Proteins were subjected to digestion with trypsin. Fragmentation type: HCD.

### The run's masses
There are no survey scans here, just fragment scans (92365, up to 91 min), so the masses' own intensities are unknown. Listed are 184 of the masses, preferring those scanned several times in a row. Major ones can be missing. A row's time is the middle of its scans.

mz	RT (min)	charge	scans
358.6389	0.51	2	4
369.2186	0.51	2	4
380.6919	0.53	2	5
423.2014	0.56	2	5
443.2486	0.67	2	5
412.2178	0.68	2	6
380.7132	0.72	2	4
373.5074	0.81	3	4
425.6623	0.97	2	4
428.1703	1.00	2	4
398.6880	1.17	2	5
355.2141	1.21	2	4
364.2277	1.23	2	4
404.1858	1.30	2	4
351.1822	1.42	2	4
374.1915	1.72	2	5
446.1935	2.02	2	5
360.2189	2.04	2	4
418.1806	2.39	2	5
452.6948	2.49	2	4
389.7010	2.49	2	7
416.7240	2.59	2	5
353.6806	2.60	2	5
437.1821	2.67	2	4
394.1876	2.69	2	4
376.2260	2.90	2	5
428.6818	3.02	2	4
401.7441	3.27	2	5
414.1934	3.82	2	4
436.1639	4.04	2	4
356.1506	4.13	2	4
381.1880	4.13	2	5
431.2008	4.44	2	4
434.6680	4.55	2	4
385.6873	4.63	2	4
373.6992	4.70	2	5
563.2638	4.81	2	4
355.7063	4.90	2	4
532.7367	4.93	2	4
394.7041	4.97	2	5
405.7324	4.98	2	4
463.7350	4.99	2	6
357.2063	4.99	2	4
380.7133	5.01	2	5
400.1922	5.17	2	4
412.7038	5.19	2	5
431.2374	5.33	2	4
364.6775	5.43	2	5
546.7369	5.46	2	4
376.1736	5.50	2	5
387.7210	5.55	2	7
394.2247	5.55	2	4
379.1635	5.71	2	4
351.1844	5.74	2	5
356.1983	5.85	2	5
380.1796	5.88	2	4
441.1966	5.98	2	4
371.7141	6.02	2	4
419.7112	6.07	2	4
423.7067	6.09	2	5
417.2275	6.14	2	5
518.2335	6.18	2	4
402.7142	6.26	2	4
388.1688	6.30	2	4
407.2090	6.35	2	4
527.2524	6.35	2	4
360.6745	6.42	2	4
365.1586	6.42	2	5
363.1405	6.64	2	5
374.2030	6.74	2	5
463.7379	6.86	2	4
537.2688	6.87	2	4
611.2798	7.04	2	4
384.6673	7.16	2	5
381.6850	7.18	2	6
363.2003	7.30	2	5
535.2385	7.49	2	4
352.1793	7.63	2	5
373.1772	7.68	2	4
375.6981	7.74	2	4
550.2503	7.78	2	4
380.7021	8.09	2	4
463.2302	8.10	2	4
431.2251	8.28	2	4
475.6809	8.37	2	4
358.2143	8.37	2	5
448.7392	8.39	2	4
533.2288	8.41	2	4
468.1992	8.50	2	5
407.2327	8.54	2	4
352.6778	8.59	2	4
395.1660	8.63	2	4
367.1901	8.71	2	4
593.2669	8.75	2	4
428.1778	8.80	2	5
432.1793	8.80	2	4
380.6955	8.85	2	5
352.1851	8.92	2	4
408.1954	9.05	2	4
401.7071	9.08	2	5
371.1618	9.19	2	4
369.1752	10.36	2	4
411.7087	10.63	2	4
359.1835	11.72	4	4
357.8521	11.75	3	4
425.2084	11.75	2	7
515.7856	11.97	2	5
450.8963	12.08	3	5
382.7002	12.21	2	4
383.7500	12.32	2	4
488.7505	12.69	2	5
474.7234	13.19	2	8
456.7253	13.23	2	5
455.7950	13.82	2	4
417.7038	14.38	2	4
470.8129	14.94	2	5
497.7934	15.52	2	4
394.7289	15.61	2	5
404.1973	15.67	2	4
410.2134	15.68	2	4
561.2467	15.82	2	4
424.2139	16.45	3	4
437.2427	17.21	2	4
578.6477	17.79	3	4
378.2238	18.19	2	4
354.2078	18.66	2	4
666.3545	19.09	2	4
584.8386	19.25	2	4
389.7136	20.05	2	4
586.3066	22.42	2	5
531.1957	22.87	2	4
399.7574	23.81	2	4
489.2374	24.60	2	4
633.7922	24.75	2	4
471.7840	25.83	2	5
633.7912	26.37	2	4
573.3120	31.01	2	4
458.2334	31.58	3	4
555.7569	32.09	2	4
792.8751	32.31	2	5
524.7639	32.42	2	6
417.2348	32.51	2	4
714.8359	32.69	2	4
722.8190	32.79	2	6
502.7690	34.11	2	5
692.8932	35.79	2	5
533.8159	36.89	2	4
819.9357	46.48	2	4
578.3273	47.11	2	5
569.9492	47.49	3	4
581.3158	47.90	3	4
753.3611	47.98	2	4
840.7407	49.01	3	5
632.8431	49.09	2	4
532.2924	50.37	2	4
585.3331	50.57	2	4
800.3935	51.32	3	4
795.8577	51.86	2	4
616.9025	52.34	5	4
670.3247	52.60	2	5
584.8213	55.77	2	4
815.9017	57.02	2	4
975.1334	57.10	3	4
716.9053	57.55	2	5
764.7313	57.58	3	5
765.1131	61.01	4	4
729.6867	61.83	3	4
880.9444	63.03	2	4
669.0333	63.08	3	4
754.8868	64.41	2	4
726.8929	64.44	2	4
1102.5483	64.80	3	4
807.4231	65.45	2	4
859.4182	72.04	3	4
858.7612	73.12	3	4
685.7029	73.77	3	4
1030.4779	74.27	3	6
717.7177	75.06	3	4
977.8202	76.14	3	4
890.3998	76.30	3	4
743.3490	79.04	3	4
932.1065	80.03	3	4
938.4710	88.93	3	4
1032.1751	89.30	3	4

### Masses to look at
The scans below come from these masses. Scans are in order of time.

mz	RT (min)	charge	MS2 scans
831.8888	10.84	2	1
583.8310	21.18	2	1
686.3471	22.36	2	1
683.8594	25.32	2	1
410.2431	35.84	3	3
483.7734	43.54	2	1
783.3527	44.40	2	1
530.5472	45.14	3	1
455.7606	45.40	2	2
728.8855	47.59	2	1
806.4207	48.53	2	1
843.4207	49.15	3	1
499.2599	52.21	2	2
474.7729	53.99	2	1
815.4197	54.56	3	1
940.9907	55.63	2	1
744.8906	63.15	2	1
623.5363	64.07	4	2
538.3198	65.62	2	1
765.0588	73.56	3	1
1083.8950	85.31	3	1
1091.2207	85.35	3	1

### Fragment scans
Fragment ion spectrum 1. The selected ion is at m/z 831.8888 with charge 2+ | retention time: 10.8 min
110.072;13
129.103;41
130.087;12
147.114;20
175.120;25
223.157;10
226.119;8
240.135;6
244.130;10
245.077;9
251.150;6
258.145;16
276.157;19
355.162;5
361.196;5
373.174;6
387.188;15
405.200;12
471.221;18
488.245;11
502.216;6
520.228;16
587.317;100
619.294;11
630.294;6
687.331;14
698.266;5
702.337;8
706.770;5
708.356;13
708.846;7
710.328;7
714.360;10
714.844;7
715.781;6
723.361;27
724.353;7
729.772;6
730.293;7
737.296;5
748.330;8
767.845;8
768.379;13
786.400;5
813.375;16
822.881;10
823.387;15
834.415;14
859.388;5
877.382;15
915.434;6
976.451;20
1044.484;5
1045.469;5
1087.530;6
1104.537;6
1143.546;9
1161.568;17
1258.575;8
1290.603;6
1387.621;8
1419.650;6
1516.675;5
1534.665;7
Candidate: KDEEGKVEEVDEEK
Match confidence: 99%
Peaks accounted for: 129.103 y1-H2O | 130.087 y1-NH3 | 147.114 y1 | 226.119 b2-H2O | 244.130 b2 | 245.077 DE internal | 258.145 y2-H2O | 276.157 y2 | 355.162 b3-H2O | 373.174 b3 | 387.188 y3-H2O | 405.200 y3 | 502.216 b4 | 520.228 y4 | 619.294 y5 | 687.331 b6 | 710.328 y12++ | 748.330 y6 | 767.845 y13++ | 768.379 b7-H2O | 786.400 b7 | 822.881 parent-H2O++ | 823.387 parent-NH3++ | 877.382 y7 | 915.434 b8 | 976.451 y8 | 1044.484 b9 | 1087.530 y9-NH3 | 1104.537 y9 | 1143.546 b10 | 1161.568 y10 | 1258.575 b11 | 1290.603 y11 | 1387.621 b12 | 1419.650 y12 | 1516.675 b13 | 1534.665 y13

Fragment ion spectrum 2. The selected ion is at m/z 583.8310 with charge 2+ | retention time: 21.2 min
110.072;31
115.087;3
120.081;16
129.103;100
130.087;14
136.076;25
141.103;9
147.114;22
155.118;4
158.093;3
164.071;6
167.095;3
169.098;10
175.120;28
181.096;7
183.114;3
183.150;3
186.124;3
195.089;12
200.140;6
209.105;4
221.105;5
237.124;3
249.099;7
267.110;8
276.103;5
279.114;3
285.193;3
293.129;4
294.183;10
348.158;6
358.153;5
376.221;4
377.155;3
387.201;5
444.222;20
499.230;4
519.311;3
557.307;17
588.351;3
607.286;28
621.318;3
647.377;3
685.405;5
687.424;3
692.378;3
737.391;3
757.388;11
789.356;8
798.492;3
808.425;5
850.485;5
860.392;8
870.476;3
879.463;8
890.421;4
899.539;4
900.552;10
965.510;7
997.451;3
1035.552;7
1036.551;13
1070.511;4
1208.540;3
Candidate: EHGALLAVGTAK
Match confidence: 90%
Peaks accounted for: 110.072 imm H | 129.103 y1-H2O | 130.087 y1-NH3 | 147.114 y1 | 200.140 y2-H2O | 249.099 b2-H2O | 267.110 b2 | 376.221 y4 | 377.155 b4-H2O | 519.311 y11++ | 692.378 b7 | 900.552 y10
Likely co-fragmented peptide: KGVAATNDIFK (2+, m/z 582.32): 186.124 b2 | 285.193 b3 | 294.183 y2 | 737.391 y6 | 757.388 b8 | 808.425 y7 | 870.476 b9 | 879.463 y8 | 1035.552 y10

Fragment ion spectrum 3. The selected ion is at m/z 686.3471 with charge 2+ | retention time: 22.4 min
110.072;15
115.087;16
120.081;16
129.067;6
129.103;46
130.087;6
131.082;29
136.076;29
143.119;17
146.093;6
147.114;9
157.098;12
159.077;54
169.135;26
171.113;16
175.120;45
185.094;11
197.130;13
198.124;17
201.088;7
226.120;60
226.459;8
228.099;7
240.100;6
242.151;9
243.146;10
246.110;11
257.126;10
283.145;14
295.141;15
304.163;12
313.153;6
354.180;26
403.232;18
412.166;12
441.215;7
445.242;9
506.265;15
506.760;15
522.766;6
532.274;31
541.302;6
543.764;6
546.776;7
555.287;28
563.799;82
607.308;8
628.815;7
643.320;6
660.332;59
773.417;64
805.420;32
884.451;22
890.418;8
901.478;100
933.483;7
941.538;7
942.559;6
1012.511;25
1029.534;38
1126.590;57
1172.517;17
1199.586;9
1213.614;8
Candidate: SASPQQLQEVER
Match confidence: 99%
Peaks accounted for: 131.082 a2 | 157.098 SP-CO internal | 159.077 b2 | 175.120 y1 | 185.094 SP internal | 198.124 PQ-CO internal | 226.120 PQ internal | 228.099 b3-H2O | 242.151 QL internal | 246.110 b3 | 257.126 QQ internal | 295.141 SPQ-H2O internal | 304.163 y2 | 313.153 SPQ internal | 354.180 PQQ internal | 403.232 y3 | 441.215 SPQQ internal | 506.265 y8-H2O++ | 506.760 y8-NH3++ | 532.274 y4 | 555.287 y9-NH3++ | 563.799 y9++ | 660.332 y5 | 773.417 y6 | 884.451 y7-NH3 | 901.478 y7 | 1012.511 y8-NH3 | 1029.534 y8 | 1126.590 y9 | 1213.614 y10

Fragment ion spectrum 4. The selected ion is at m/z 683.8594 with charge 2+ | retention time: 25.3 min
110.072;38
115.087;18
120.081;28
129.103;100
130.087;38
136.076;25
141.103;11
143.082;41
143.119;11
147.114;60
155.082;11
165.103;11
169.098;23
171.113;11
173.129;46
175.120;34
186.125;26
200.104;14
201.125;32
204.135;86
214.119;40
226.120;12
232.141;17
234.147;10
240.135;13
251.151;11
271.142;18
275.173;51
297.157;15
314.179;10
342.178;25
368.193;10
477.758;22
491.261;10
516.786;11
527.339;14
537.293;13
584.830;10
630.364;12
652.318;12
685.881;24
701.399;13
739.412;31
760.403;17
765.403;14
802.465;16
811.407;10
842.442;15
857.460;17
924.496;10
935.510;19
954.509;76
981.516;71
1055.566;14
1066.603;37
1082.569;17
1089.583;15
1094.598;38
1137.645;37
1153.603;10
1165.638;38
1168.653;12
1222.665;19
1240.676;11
Candidate: AAAAGAPPHFELSK
Match confidence: 99%
Peaks accounted for: 110.072 imm H | 115.087 a2 | 120.081 imm F | 129.103 y1-H2O | 130.087 y1-NH3 | 143.082 b2 | 147.114 y1 | 186.125 a3 | 200.104 AAG internal | 214.119 b3 | 226.120 GAP internal | 234.147 y2 | 271.142 AAAG internal | 297.157 AGAP internal | 342.178 b5 | 477.758 y8++ | 760.403 y6 | 857.460 y7 | 954.509 y8 | 1082.569 y10 | 1153.603 y11

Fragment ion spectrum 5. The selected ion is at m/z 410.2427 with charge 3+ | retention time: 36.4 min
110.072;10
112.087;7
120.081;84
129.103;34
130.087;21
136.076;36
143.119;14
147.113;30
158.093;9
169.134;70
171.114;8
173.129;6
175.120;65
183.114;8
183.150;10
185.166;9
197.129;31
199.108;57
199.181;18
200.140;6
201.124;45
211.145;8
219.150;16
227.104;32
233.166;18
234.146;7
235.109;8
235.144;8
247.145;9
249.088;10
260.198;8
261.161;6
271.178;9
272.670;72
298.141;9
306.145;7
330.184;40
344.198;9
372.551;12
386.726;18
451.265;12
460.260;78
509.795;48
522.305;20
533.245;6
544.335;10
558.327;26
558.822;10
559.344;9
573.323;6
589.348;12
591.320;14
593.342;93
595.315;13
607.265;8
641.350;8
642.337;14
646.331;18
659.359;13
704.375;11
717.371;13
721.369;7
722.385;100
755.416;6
Candidate: IPVFLDGGVRR
Match confidence: 85%
Runners-up: LPVFLDGGVRR (prob. 15%)
Peaks accounted for, taking the likeliest candidate: 112.087 imm R-NH3 | 120.081 imm F | 158.093 y1-NH3 | 175.120 y1 | 183.150 a2 | 211.145 b2 | 272.670 y5++ | 330.184 y6++ | 344.198 PVF internal | 372.551 y10+++ | 386.726 y7++ | 460.260 y8++ | 509.795 y9++ | 544.335 y5 | 558.327 y10++ | 641.350 y6-H2O | 642.337 y6-NH3 | 659.359 y6 | 755.416 y7-NH3

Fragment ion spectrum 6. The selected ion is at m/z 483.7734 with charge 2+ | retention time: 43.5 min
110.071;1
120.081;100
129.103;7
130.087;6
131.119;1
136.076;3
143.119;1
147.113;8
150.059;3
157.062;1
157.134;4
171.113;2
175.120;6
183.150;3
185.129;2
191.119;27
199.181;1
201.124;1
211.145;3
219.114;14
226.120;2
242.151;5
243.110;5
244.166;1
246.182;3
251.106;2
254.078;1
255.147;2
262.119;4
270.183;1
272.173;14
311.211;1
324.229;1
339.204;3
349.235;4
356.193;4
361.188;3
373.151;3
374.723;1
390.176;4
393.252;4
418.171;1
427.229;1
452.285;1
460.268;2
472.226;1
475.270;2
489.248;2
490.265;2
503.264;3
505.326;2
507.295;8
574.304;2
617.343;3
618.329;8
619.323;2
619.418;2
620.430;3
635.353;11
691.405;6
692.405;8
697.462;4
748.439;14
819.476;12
Candidate: FAIQNFVK
Match confidence: 99%
Peaks accounted for: 120.081 imm F | 129.103 y1-H2O | 130.087 y1-NH3 | 147.113 y1 | 157.134 AI-CO internal | 185.129 AI internal | 191.119 a2 | 219.114 b2 | 242.151 IQ internal | 243.110 QN internal | 246.182 y2 | 262.119 NF internal | 356.193 IQN internal | 361.188 NFV internal | 374.723 y6++ | 390.176 QNF internal | 393.252 y3 | 427.229 AIQN internal | 489.248 QNFV internal | 490.265 y4-NH3 | 503.264 IQNF internal | 507.295 y4 | 574.304 b5 | 618.329 y5-NH3 | 635.353 y5 | 748.439 y6 | 819.476 y7

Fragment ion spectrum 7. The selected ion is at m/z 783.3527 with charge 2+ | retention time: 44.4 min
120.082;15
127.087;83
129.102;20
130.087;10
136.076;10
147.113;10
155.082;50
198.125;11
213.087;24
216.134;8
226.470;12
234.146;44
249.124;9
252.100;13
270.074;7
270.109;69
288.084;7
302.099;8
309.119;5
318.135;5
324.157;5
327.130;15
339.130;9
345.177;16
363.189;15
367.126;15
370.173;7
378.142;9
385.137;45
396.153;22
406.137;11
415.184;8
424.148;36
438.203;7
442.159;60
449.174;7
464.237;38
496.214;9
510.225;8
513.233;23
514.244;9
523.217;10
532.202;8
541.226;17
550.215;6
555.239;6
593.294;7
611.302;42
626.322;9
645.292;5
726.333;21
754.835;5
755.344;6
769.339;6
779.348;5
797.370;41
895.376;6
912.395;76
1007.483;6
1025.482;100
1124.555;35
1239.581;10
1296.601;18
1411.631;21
Candidate: none found

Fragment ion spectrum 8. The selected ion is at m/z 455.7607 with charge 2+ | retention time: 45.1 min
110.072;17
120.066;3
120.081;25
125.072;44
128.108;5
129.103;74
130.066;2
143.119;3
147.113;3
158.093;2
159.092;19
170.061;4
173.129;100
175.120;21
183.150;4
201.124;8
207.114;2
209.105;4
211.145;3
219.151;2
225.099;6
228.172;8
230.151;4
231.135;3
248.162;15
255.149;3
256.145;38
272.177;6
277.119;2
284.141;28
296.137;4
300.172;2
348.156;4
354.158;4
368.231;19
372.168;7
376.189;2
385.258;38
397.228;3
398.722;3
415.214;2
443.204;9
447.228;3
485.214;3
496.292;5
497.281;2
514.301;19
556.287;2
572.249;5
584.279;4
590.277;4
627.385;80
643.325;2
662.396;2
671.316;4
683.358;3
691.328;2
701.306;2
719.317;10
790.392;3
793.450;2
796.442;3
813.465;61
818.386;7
Candidate: PWLEPLR
Match confidence: 99%
Peaks accounted for: 158.093 y1-NH3 | 159.092 imm W | 175.120 y1 | 183.150 PL-CO internal | 211.145 PL internal | 256.145 a2 | 272.177 WL-CO internal | 284.141 b2 | 300.172 WL internal | 368.231 y3-NH3 | 385.258 y3 | 397.228 b3 | 398.722 y6-NH3++ | 496.292 y4-H2O | 514.301 y4 | 627.385 y5 | 796.442 y6-NH3 | 813.465 y6

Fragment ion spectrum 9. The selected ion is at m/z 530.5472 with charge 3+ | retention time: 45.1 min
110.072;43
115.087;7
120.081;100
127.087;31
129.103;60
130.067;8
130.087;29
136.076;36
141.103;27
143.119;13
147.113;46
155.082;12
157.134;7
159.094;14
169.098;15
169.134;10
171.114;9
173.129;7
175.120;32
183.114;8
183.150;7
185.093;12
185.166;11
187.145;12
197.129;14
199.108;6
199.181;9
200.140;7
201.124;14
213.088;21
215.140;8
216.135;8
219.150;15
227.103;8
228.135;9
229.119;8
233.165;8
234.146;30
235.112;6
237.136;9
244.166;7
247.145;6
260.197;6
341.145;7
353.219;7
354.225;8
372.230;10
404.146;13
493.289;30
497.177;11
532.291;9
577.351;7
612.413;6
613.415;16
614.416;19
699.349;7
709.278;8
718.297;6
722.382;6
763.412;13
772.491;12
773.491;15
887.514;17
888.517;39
Candidate: unknown

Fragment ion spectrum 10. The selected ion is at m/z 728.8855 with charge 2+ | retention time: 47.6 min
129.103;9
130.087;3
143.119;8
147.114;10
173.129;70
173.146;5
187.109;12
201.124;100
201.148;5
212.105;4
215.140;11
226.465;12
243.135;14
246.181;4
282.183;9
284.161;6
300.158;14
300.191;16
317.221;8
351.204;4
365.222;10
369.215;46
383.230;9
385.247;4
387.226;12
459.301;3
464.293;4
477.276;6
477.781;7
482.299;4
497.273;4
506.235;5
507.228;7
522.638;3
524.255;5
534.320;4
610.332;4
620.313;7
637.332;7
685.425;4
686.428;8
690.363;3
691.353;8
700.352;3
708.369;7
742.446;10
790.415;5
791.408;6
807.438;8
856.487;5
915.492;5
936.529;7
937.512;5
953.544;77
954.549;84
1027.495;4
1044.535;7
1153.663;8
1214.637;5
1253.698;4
Candidate: LEGIENDLNAAGLK
Match confidence: 90%
Peaks accounted for: 129.103 y1-H2O | 130.087 y1-NH3 | 147.114 y1 | 215.140 a2 | 243.135 b2 | 300.158 b3 | 300.191 y3-NH3 | 317.221 y3 | 459.301 y5 | 686.428 y7 | 915.492 y9 | 1027.495 y10-NH3 | 1044.535 y10 | 1214.637 y12

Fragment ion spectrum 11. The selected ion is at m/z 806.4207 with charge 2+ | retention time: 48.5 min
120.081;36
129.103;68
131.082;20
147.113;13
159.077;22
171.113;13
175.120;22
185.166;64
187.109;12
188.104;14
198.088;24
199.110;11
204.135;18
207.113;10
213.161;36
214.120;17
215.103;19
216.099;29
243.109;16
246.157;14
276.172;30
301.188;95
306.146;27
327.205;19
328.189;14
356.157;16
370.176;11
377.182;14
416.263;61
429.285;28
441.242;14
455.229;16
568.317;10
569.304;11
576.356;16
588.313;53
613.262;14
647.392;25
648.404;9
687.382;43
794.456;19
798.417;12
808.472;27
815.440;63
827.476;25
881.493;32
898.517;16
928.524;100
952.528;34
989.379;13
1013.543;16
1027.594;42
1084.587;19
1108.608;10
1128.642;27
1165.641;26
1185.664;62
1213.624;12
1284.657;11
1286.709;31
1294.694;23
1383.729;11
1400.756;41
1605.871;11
Candidate: DVIAEADAGGSPALVAR
Match confidence: 90%
Peaks accounted for: 175.120 y1 | 187.109 a2 | 215.103 b2 | 246.157 y2 | 328.189 b3 | 441.242 y10-NH3++ | 827.476 y9 | 881.493 y10-NH3 | 898.517 y10 | 1013.543 y11 | 1084.587 y12 | 1213.624 y13 | 1284.657 y14
Likely co-fragmented peptide: IVNTGTVLQVGDGIAR (2+, m/z 806.96): 213.161 b2 | 327.205 b3 | 416.263 y4 | 588.313 y6 | 687.382 y7 | 815.440 y8 | 928.524 y9 | 1027.594 y10 | 1128.642 y11 | 1185.664 y12 | 1286.709 y13 | 1400.756 y14

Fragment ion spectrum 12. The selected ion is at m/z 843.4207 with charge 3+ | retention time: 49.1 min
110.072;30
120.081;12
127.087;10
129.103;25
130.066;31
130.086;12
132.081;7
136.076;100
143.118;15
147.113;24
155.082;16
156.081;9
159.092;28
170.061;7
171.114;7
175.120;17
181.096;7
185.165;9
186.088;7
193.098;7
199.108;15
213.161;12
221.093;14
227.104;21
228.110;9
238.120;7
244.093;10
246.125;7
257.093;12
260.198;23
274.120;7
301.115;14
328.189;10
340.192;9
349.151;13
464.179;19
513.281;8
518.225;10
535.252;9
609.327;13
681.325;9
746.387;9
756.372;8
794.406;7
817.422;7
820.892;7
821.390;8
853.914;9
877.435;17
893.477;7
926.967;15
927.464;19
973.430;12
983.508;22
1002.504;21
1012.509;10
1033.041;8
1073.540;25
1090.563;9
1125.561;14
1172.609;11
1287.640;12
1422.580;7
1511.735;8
Candidate: YGQDVLVLESHDVAGGAAHSFDIK
Match confidence: 99%
Peaks accounted for: 110.072 imm H | 120.081 imm F | 129.103 y1-H2O | 130.086 y1-NH3 | 136.076 imm Y | 143.118 VA-CO internal | 147.113 y1 | 171.114 VA internal | 185.165 VL-CO internal | 186.088 GQ internal | 193.098 a2 | 213.161 VL internal | 221.093 b2 | 244.093 QD internal | 260.198 y2 | 301.115 GQD internal | 328.189 DVL internal | 349.151 b3 | 464.179 b4 | 609.327 y5 | 746.387 y6 | 756.372 y15++ | 817.422 y7 | 877.435 y17++ | 926.967 y18++ | 927.464 y9-H2O | 983.508 y19++ | 1002.504 y10 | 1033.041 y20++ | 1073.540 y11 | 1090.563 y21++ | 1172.609 y12 | 1287.640 y13 | 1511.735 y15

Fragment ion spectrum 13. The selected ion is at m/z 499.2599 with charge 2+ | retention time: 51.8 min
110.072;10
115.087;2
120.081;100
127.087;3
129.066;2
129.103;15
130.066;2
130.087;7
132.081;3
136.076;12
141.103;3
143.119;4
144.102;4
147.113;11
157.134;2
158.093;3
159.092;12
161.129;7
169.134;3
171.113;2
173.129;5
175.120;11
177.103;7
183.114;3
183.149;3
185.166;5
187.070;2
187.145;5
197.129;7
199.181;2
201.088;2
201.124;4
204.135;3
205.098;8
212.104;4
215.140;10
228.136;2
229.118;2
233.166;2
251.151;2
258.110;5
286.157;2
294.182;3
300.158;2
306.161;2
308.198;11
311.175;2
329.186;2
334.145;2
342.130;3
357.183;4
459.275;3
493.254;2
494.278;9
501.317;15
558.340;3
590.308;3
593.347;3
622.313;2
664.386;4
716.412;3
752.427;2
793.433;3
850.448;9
Candidate: FGEAIWFK
Match confidence: 99%
Peaks accounted for: 120.081 imm F | 129.103 y1-H2O | 130.087 y1-NH3 | 147.113 y1 | 159.092 imm W | 177.103 a2 | 187.070 GE internal | 201.088 EA internal | 205.098 b2 | 258.110 GEA internal | 294.182 y2 | 334.145 b3 | 593.347 y4 | 664.386 y5 | 793.433 y6 | 850.448 y7

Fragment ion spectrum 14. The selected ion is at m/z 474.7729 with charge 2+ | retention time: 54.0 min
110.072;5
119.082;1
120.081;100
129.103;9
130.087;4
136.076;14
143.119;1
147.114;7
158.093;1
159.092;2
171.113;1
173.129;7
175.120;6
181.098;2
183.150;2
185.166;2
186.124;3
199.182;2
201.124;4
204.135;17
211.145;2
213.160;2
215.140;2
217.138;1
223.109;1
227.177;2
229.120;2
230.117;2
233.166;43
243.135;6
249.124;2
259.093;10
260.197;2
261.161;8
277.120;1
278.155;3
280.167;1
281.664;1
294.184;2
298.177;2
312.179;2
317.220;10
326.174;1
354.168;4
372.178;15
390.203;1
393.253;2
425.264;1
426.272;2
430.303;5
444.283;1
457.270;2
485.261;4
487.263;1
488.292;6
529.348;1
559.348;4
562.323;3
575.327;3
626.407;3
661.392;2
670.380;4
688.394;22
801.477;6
Candidate: FLEELIGK
Match confidence: 99%
Peaks accounted for: 120.081 imm F | 129.103 y1-H2O | 130.087 y1-NH3 | 143.119 IG-CO internal | 147.114 y1 | 171.113 IG internal | 186.124 y2-H2O | 199.182 LI-CO internal | 204.135 y2 | 215.140 LE-CO internal | 227.177 LI internal | 233.166 a2 | 243.135 LE internal | 259.093 EE internal | 261.161 b2 | 317.220 y3 | 354.168 LEE-H2O internal | 372.178 LEE internal | 390.203 b3 | 430.303 y4 | 485.261 LEEL internal | 559.348 y5 | 670.380 y6-H2O | 688.394 y6 | 801.477 y7

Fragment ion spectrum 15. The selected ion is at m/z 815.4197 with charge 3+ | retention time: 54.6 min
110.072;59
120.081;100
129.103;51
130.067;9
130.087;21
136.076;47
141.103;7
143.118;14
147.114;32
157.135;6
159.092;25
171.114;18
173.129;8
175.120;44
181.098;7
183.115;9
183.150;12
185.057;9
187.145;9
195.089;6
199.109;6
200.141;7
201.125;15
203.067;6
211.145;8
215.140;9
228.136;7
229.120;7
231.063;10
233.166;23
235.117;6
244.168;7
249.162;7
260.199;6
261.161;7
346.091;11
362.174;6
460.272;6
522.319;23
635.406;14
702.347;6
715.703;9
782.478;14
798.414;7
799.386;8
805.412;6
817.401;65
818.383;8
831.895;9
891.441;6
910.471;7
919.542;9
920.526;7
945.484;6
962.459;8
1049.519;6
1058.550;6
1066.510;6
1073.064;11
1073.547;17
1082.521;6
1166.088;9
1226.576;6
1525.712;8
Candidate: IGEPIDERGDINTDHFLPIHR
Match confidence: 90%
Peaks accounted for: 110.072 imm H | 120.081 imm F | 143.118 a2 | 171.114 b2 | 175.120 y1 | 460.272 y7++ | 522.319 y4 | 635.406 y5 | 715.703 y18+++ | 782.478 y6 | 831.895 b15++ | 910.471 b8 | 919.542 y7 | 1073.064 y18++ | 1082.521 b10 | 1166.088 y20++ | 1525.712 b14

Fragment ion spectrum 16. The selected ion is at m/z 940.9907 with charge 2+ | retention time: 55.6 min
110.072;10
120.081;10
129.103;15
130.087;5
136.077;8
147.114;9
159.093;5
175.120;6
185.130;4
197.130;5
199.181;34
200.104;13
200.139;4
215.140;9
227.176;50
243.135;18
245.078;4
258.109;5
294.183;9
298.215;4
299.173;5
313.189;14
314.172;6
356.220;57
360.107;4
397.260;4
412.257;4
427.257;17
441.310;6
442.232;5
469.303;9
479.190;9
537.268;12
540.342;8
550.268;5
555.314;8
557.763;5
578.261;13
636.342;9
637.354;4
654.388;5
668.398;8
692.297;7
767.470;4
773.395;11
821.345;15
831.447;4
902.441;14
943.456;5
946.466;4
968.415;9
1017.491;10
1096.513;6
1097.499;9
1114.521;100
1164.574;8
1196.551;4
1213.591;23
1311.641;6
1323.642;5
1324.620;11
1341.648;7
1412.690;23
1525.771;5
Candidate: LLEIAQVPDEHVNEFK
Match confidence: 99%
Peaks accounted for: 110.072 imm H | 120.081 imm F | 129.103 y1-H2O | 130.087 y1-NH3 | 147.114 y1 | 185.130 IA internal | 197.130 VP internal | 199.181 a2 | 200.104 AQ internal | 215.140 LE-CO internal | 227.176 b2 | 243.135 LE internal | 245.078 DE internal | 294.183 y2 | 299.173 AQV internal | 313.189 IAQ internal | 314.172 EIA internal | 356.220 b3 | 412.257 IAQV internal | 427.257 LEIA internal | 441.310 a4 | 442.232 EIAQ internal | 469.303 b4 | 479.190 PDEH internal | 537.268 y4 | 540.342 b5 | 557.763 y9++ | 578.261 PDEHV internal | 636.342 y5 | 668.398 b6 | 767.470 b7 | 773.395 y6 | 902.441 y7 | 1096.513 y9-H2O | 1097.499 y9-NH3 | 1114.521 y9 | 1213.591 y10 | 1323.642 y11-H2O | 1324.620 y11-NH3 | 1341.648 y11 | 1412.690 y12 | 1525.771 y13

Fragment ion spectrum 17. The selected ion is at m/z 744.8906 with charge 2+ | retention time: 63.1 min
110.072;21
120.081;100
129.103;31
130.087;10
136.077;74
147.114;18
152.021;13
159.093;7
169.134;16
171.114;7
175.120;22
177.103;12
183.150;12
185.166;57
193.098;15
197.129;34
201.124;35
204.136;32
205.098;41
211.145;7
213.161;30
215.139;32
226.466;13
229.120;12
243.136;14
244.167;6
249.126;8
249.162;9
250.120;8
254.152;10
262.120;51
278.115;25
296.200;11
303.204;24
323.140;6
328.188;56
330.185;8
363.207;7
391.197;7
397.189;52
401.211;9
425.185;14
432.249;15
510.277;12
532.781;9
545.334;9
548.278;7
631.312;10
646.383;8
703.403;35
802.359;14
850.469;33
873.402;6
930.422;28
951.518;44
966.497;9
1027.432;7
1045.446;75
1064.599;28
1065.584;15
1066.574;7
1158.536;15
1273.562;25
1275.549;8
Candidate: FGGYLTFGTLEVGK
Match confidence: 99%
Peaks accounted for: 120.081 imm F | 129.103 y1-H2O | 130.087 y1-NH3 | 136.077 imm Y | 147.114 y1 | 177.103 a2 | 204.136 y2 | 205.098 b2 | 262.120 b3 | 278.115 GGY internal | 303.204 y3 | 391.197 GGYL internal | 397.189 a4 | 425.185 b4 | 432.249 y4 | 545.334 y5 | 646.383 y6 | 703.403 y7 | 850.469 y8 | 951.518 y9 | 1064.599 y10

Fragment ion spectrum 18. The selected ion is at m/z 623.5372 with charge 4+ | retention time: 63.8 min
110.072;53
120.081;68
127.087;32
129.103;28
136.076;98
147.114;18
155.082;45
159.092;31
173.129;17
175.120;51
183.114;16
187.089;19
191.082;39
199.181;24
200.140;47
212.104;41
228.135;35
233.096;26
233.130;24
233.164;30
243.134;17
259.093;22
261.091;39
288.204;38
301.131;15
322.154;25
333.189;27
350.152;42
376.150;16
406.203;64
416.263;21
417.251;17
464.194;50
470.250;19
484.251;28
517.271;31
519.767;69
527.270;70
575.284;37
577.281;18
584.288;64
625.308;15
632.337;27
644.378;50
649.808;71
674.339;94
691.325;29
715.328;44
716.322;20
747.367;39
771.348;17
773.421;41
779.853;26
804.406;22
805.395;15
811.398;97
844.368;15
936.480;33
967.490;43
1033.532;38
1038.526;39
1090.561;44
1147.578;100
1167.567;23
Candidate: YWNINLEEMMEAGVHFGHGTR
Match confidence: 99%
Peaks accounted for: 110.072 imm H | 120.081 imm F | 136.076 imm Y | 159.092 imm W | 175.120 y1 | 200.140 NI-CO internal | 228.135 NI internal | 233.096 EM-CO internal | 243.134 LE internal | 259.093 EE internal | 261.091 EM internal | 301.131 WN internal | 322.154 a2 | 333.189 y3 | 350.152 b2 | 406.203 y7++ | 464.194 b3 | 470.250 y4 | 484.251 y9++ | 519.767 y10++ | 527.270 y5 | 575.284 y11-H2O++ | 577.281 b4 | 584.288 y11++ | 649.808 y12++ | 674.339 y6 | 691.325 b5 | 715.328 y13++ | 779.853 y14++ | 804.406 b6 | 811.398 y7 | 844.368 y15++ | 967.490 y9 | 1038.526 y10 | 1167.567 y11

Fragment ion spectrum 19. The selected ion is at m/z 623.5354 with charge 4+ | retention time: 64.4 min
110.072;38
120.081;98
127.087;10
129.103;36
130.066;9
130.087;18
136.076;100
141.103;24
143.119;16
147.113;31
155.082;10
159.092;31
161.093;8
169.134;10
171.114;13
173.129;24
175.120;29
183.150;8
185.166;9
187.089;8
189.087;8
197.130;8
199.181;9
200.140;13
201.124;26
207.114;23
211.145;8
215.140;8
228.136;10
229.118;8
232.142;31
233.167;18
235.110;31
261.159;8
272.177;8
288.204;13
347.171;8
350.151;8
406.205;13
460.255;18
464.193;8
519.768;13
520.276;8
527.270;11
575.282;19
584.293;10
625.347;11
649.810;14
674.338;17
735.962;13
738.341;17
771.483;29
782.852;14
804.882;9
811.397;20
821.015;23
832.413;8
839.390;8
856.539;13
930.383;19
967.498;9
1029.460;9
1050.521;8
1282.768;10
Same precursor as scan 18. Recurring here: that scan's y5, y6, y7, y7++, y9, y10++, y11++ and y12++.
Candidate: YWNINLEEMMEAGVHFGHGTR
Match confidence: 99%
Peaks accounted for: 110.072 imm H | 120.081 imm F | 136.076 imm Y | 159.092 imm W | 175.120 y1 | 228.136 AGV internal | 350.151 b2 | 406.205 y7++ | 464.193 b3 | 519.768 y10++ | 527.270 y5 | 575.282 y11-H2O++ | 584.293 y11++ | 649.810 y12++ | 674.338 y6 | 811.397 y7 | 967.498 y9

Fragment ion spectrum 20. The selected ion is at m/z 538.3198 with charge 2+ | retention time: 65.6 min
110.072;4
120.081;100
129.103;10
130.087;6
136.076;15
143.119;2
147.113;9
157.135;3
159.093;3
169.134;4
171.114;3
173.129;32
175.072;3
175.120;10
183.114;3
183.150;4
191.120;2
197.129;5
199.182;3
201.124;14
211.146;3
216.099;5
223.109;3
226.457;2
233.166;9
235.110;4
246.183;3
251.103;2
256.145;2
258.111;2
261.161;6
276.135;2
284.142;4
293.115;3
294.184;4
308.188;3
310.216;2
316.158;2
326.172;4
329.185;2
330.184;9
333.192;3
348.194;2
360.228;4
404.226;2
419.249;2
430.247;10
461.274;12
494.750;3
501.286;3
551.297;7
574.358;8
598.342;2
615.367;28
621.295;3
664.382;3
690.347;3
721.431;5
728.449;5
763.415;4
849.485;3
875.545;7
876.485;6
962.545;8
Candidate: ISFLPVLMR
Match confidence: 98%
Peaks accounted for: 120.081 imm F | 169.134 PV-CO internal | 173.129 a2 | 175.120 y1 | 183.114 b2-H2O | 183.150 LP-CO internal | 197.129 PV internal | 201.124 b2 | 211.146 LP internal | 233.166 FL-CO internal | 235.110 SF internal | 261.161 FL internal | 308.188 y5++ | 310.216 LPV internal | 330.184 b3-H2O | 348.194 b3 | 419.249 y3 | 461.274 b4 | 501.286 y4-NH3 | 598.342 y5-NH3 | 615.367 y5 | 728.449 y6 | 962.545 y8
Likely co-fragmented peptide: VHTDHGEVILADVVLFATGR (4+, m/z 538.04): 333.192 y3 | 404.226 y4 | 551.297 y5 | 664.382 y6

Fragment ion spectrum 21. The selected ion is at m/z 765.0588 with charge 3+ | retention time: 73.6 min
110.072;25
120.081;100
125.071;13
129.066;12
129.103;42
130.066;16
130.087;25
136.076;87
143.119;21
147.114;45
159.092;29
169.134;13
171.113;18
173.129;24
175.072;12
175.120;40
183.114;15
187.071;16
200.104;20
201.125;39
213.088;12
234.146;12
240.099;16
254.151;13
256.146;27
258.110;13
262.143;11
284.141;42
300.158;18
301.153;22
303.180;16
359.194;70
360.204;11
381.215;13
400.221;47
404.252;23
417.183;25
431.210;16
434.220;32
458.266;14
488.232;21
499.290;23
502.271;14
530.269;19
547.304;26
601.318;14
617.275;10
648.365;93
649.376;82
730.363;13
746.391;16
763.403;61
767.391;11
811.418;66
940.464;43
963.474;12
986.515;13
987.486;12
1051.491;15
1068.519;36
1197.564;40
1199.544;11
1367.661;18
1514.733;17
Candidate: EGLVLLADEVYQENVYVPDK
Match confidence: 85%
Runners-up: something unlisted (prob. 15%)
Peaks accounted for: 129.103 y1-H2O | 130.087 y1-NH3 | 136.076 imm Y | 147.114 y1 | 187.071 b2 | 262.143 y2 | 300.158 b3 | 359.194 y3 | 381.215 b4-H2O | 458.266 y4 | 963.474 y8

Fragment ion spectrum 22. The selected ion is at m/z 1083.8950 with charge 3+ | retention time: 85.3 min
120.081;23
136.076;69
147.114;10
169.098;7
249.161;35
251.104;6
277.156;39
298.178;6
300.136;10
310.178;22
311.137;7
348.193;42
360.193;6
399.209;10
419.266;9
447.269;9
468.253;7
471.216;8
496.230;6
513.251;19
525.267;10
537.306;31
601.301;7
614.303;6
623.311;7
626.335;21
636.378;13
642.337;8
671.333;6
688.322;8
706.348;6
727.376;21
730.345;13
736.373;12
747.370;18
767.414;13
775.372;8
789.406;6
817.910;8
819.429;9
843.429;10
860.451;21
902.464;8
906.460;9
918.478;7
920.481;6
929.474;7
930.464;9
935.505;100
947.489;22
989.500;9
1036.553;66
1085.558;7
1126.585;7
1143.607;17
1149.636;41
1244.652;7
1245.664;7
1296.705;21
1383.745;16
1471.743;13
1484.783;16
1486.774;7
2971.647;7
Candidate: YIAVGNEISPVTGTSYLTSFLTPAMVNIYK
Match confidence: 99%
Peaks accounted for: 120.081 imm F | 136.076 imm Y | 147.114 y1 | 169.098 PA internal | 249.161 a2 | 251.104 SY internal | 277.156 b2 | 298.178 ISP internal | 300.136 PAM internal | 310.178 y2 | 348.193 b3 | 399.209 PAMV internal | 468.253 y8++ | 513.251 PAMVN internal | 537.306 y4 | 601.301 b6-NH3 | 626.335 PAMVNI internal | 636.378 y5 | 730.345 b7-NH3 | 747.370 b7 | 767.414 y6 | 843.429 b8-NH3 | 860.451 b8 | 918.478 y8-NH3 | 929.474 b9-H2O | 930.464 b9-NH3 | 935.505 y8 | 947.489 b9 | 1036.553 y9 | 1126.585 b11-NH3 | 1143.607 b11 | 1149.636 y10 | 1244.652 b12 | 1245.664 b12 M+1 | 1296.705 y11 | 1383.745 y12 | 1471.743 b15-H2O | 1484.783 y13

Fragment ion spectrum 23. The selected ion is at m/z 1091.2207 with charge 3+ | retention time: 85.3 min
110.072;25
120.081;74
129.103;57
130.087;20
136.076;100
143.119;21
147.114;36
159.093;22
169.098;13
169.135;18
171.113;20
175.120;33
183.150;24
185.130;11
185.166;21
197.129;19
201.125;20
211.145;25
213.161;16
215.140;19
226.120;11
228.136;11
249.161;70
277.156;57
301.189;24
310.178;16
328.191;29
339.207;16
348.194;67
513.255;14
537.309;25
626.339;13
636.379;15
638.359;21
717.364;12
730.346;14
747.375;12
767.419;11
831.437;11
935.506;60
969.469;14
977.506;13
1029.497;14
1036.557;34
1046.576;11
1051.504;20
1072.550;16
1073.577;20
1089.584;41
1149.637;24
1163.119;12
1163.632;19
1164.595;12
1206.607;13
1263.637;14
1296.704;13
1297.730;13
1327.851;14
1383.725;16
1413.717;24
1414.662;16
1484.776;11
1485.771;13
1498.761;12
Candidate: unidentified

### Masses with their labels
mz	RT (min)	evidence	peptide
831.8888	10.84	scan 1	KDEEGKVEEVDEEK
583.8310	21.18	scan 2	EHGALLAVGTAK
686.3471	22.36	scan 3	SASPQQLQEVER
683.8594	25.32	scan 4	AAAAGAPPHFELSK
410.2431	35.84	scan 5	IPVFLDGGVRR
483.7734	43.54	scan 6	FAIQNFVK
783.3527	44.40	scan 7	unlabelled
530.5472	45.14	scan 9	unlabelled
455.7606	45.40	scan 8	PWLEPLR
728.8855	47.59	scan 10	LEGIENDLNAAGLK
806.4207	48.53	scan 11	DVIAEADAGGSPALVAR
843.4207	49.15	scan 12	YGQDVLVLESHDVAGGAAHSFDIK
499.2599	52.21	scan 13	FGEAIWFK
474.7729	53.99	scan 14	FLEELIGK
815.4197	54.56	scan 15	IGEPIDERGDINTDHFLPIHR
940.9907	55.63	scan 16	LLEIAQVPDEHVNEFK
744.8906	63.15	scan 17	FGGYLTFGTLEVGK
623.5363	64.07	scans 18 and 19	YWNINLEEMMEAGVHFGHGTR
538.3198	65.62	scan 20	ISFLPVLMR
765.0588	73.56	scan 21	EGLVLLADEVYQENVYVPDK
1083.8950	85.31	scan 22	YIAVGNEISPVTGTSYLTSFLTPAMVNIYK
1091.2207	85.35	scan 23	unlabelled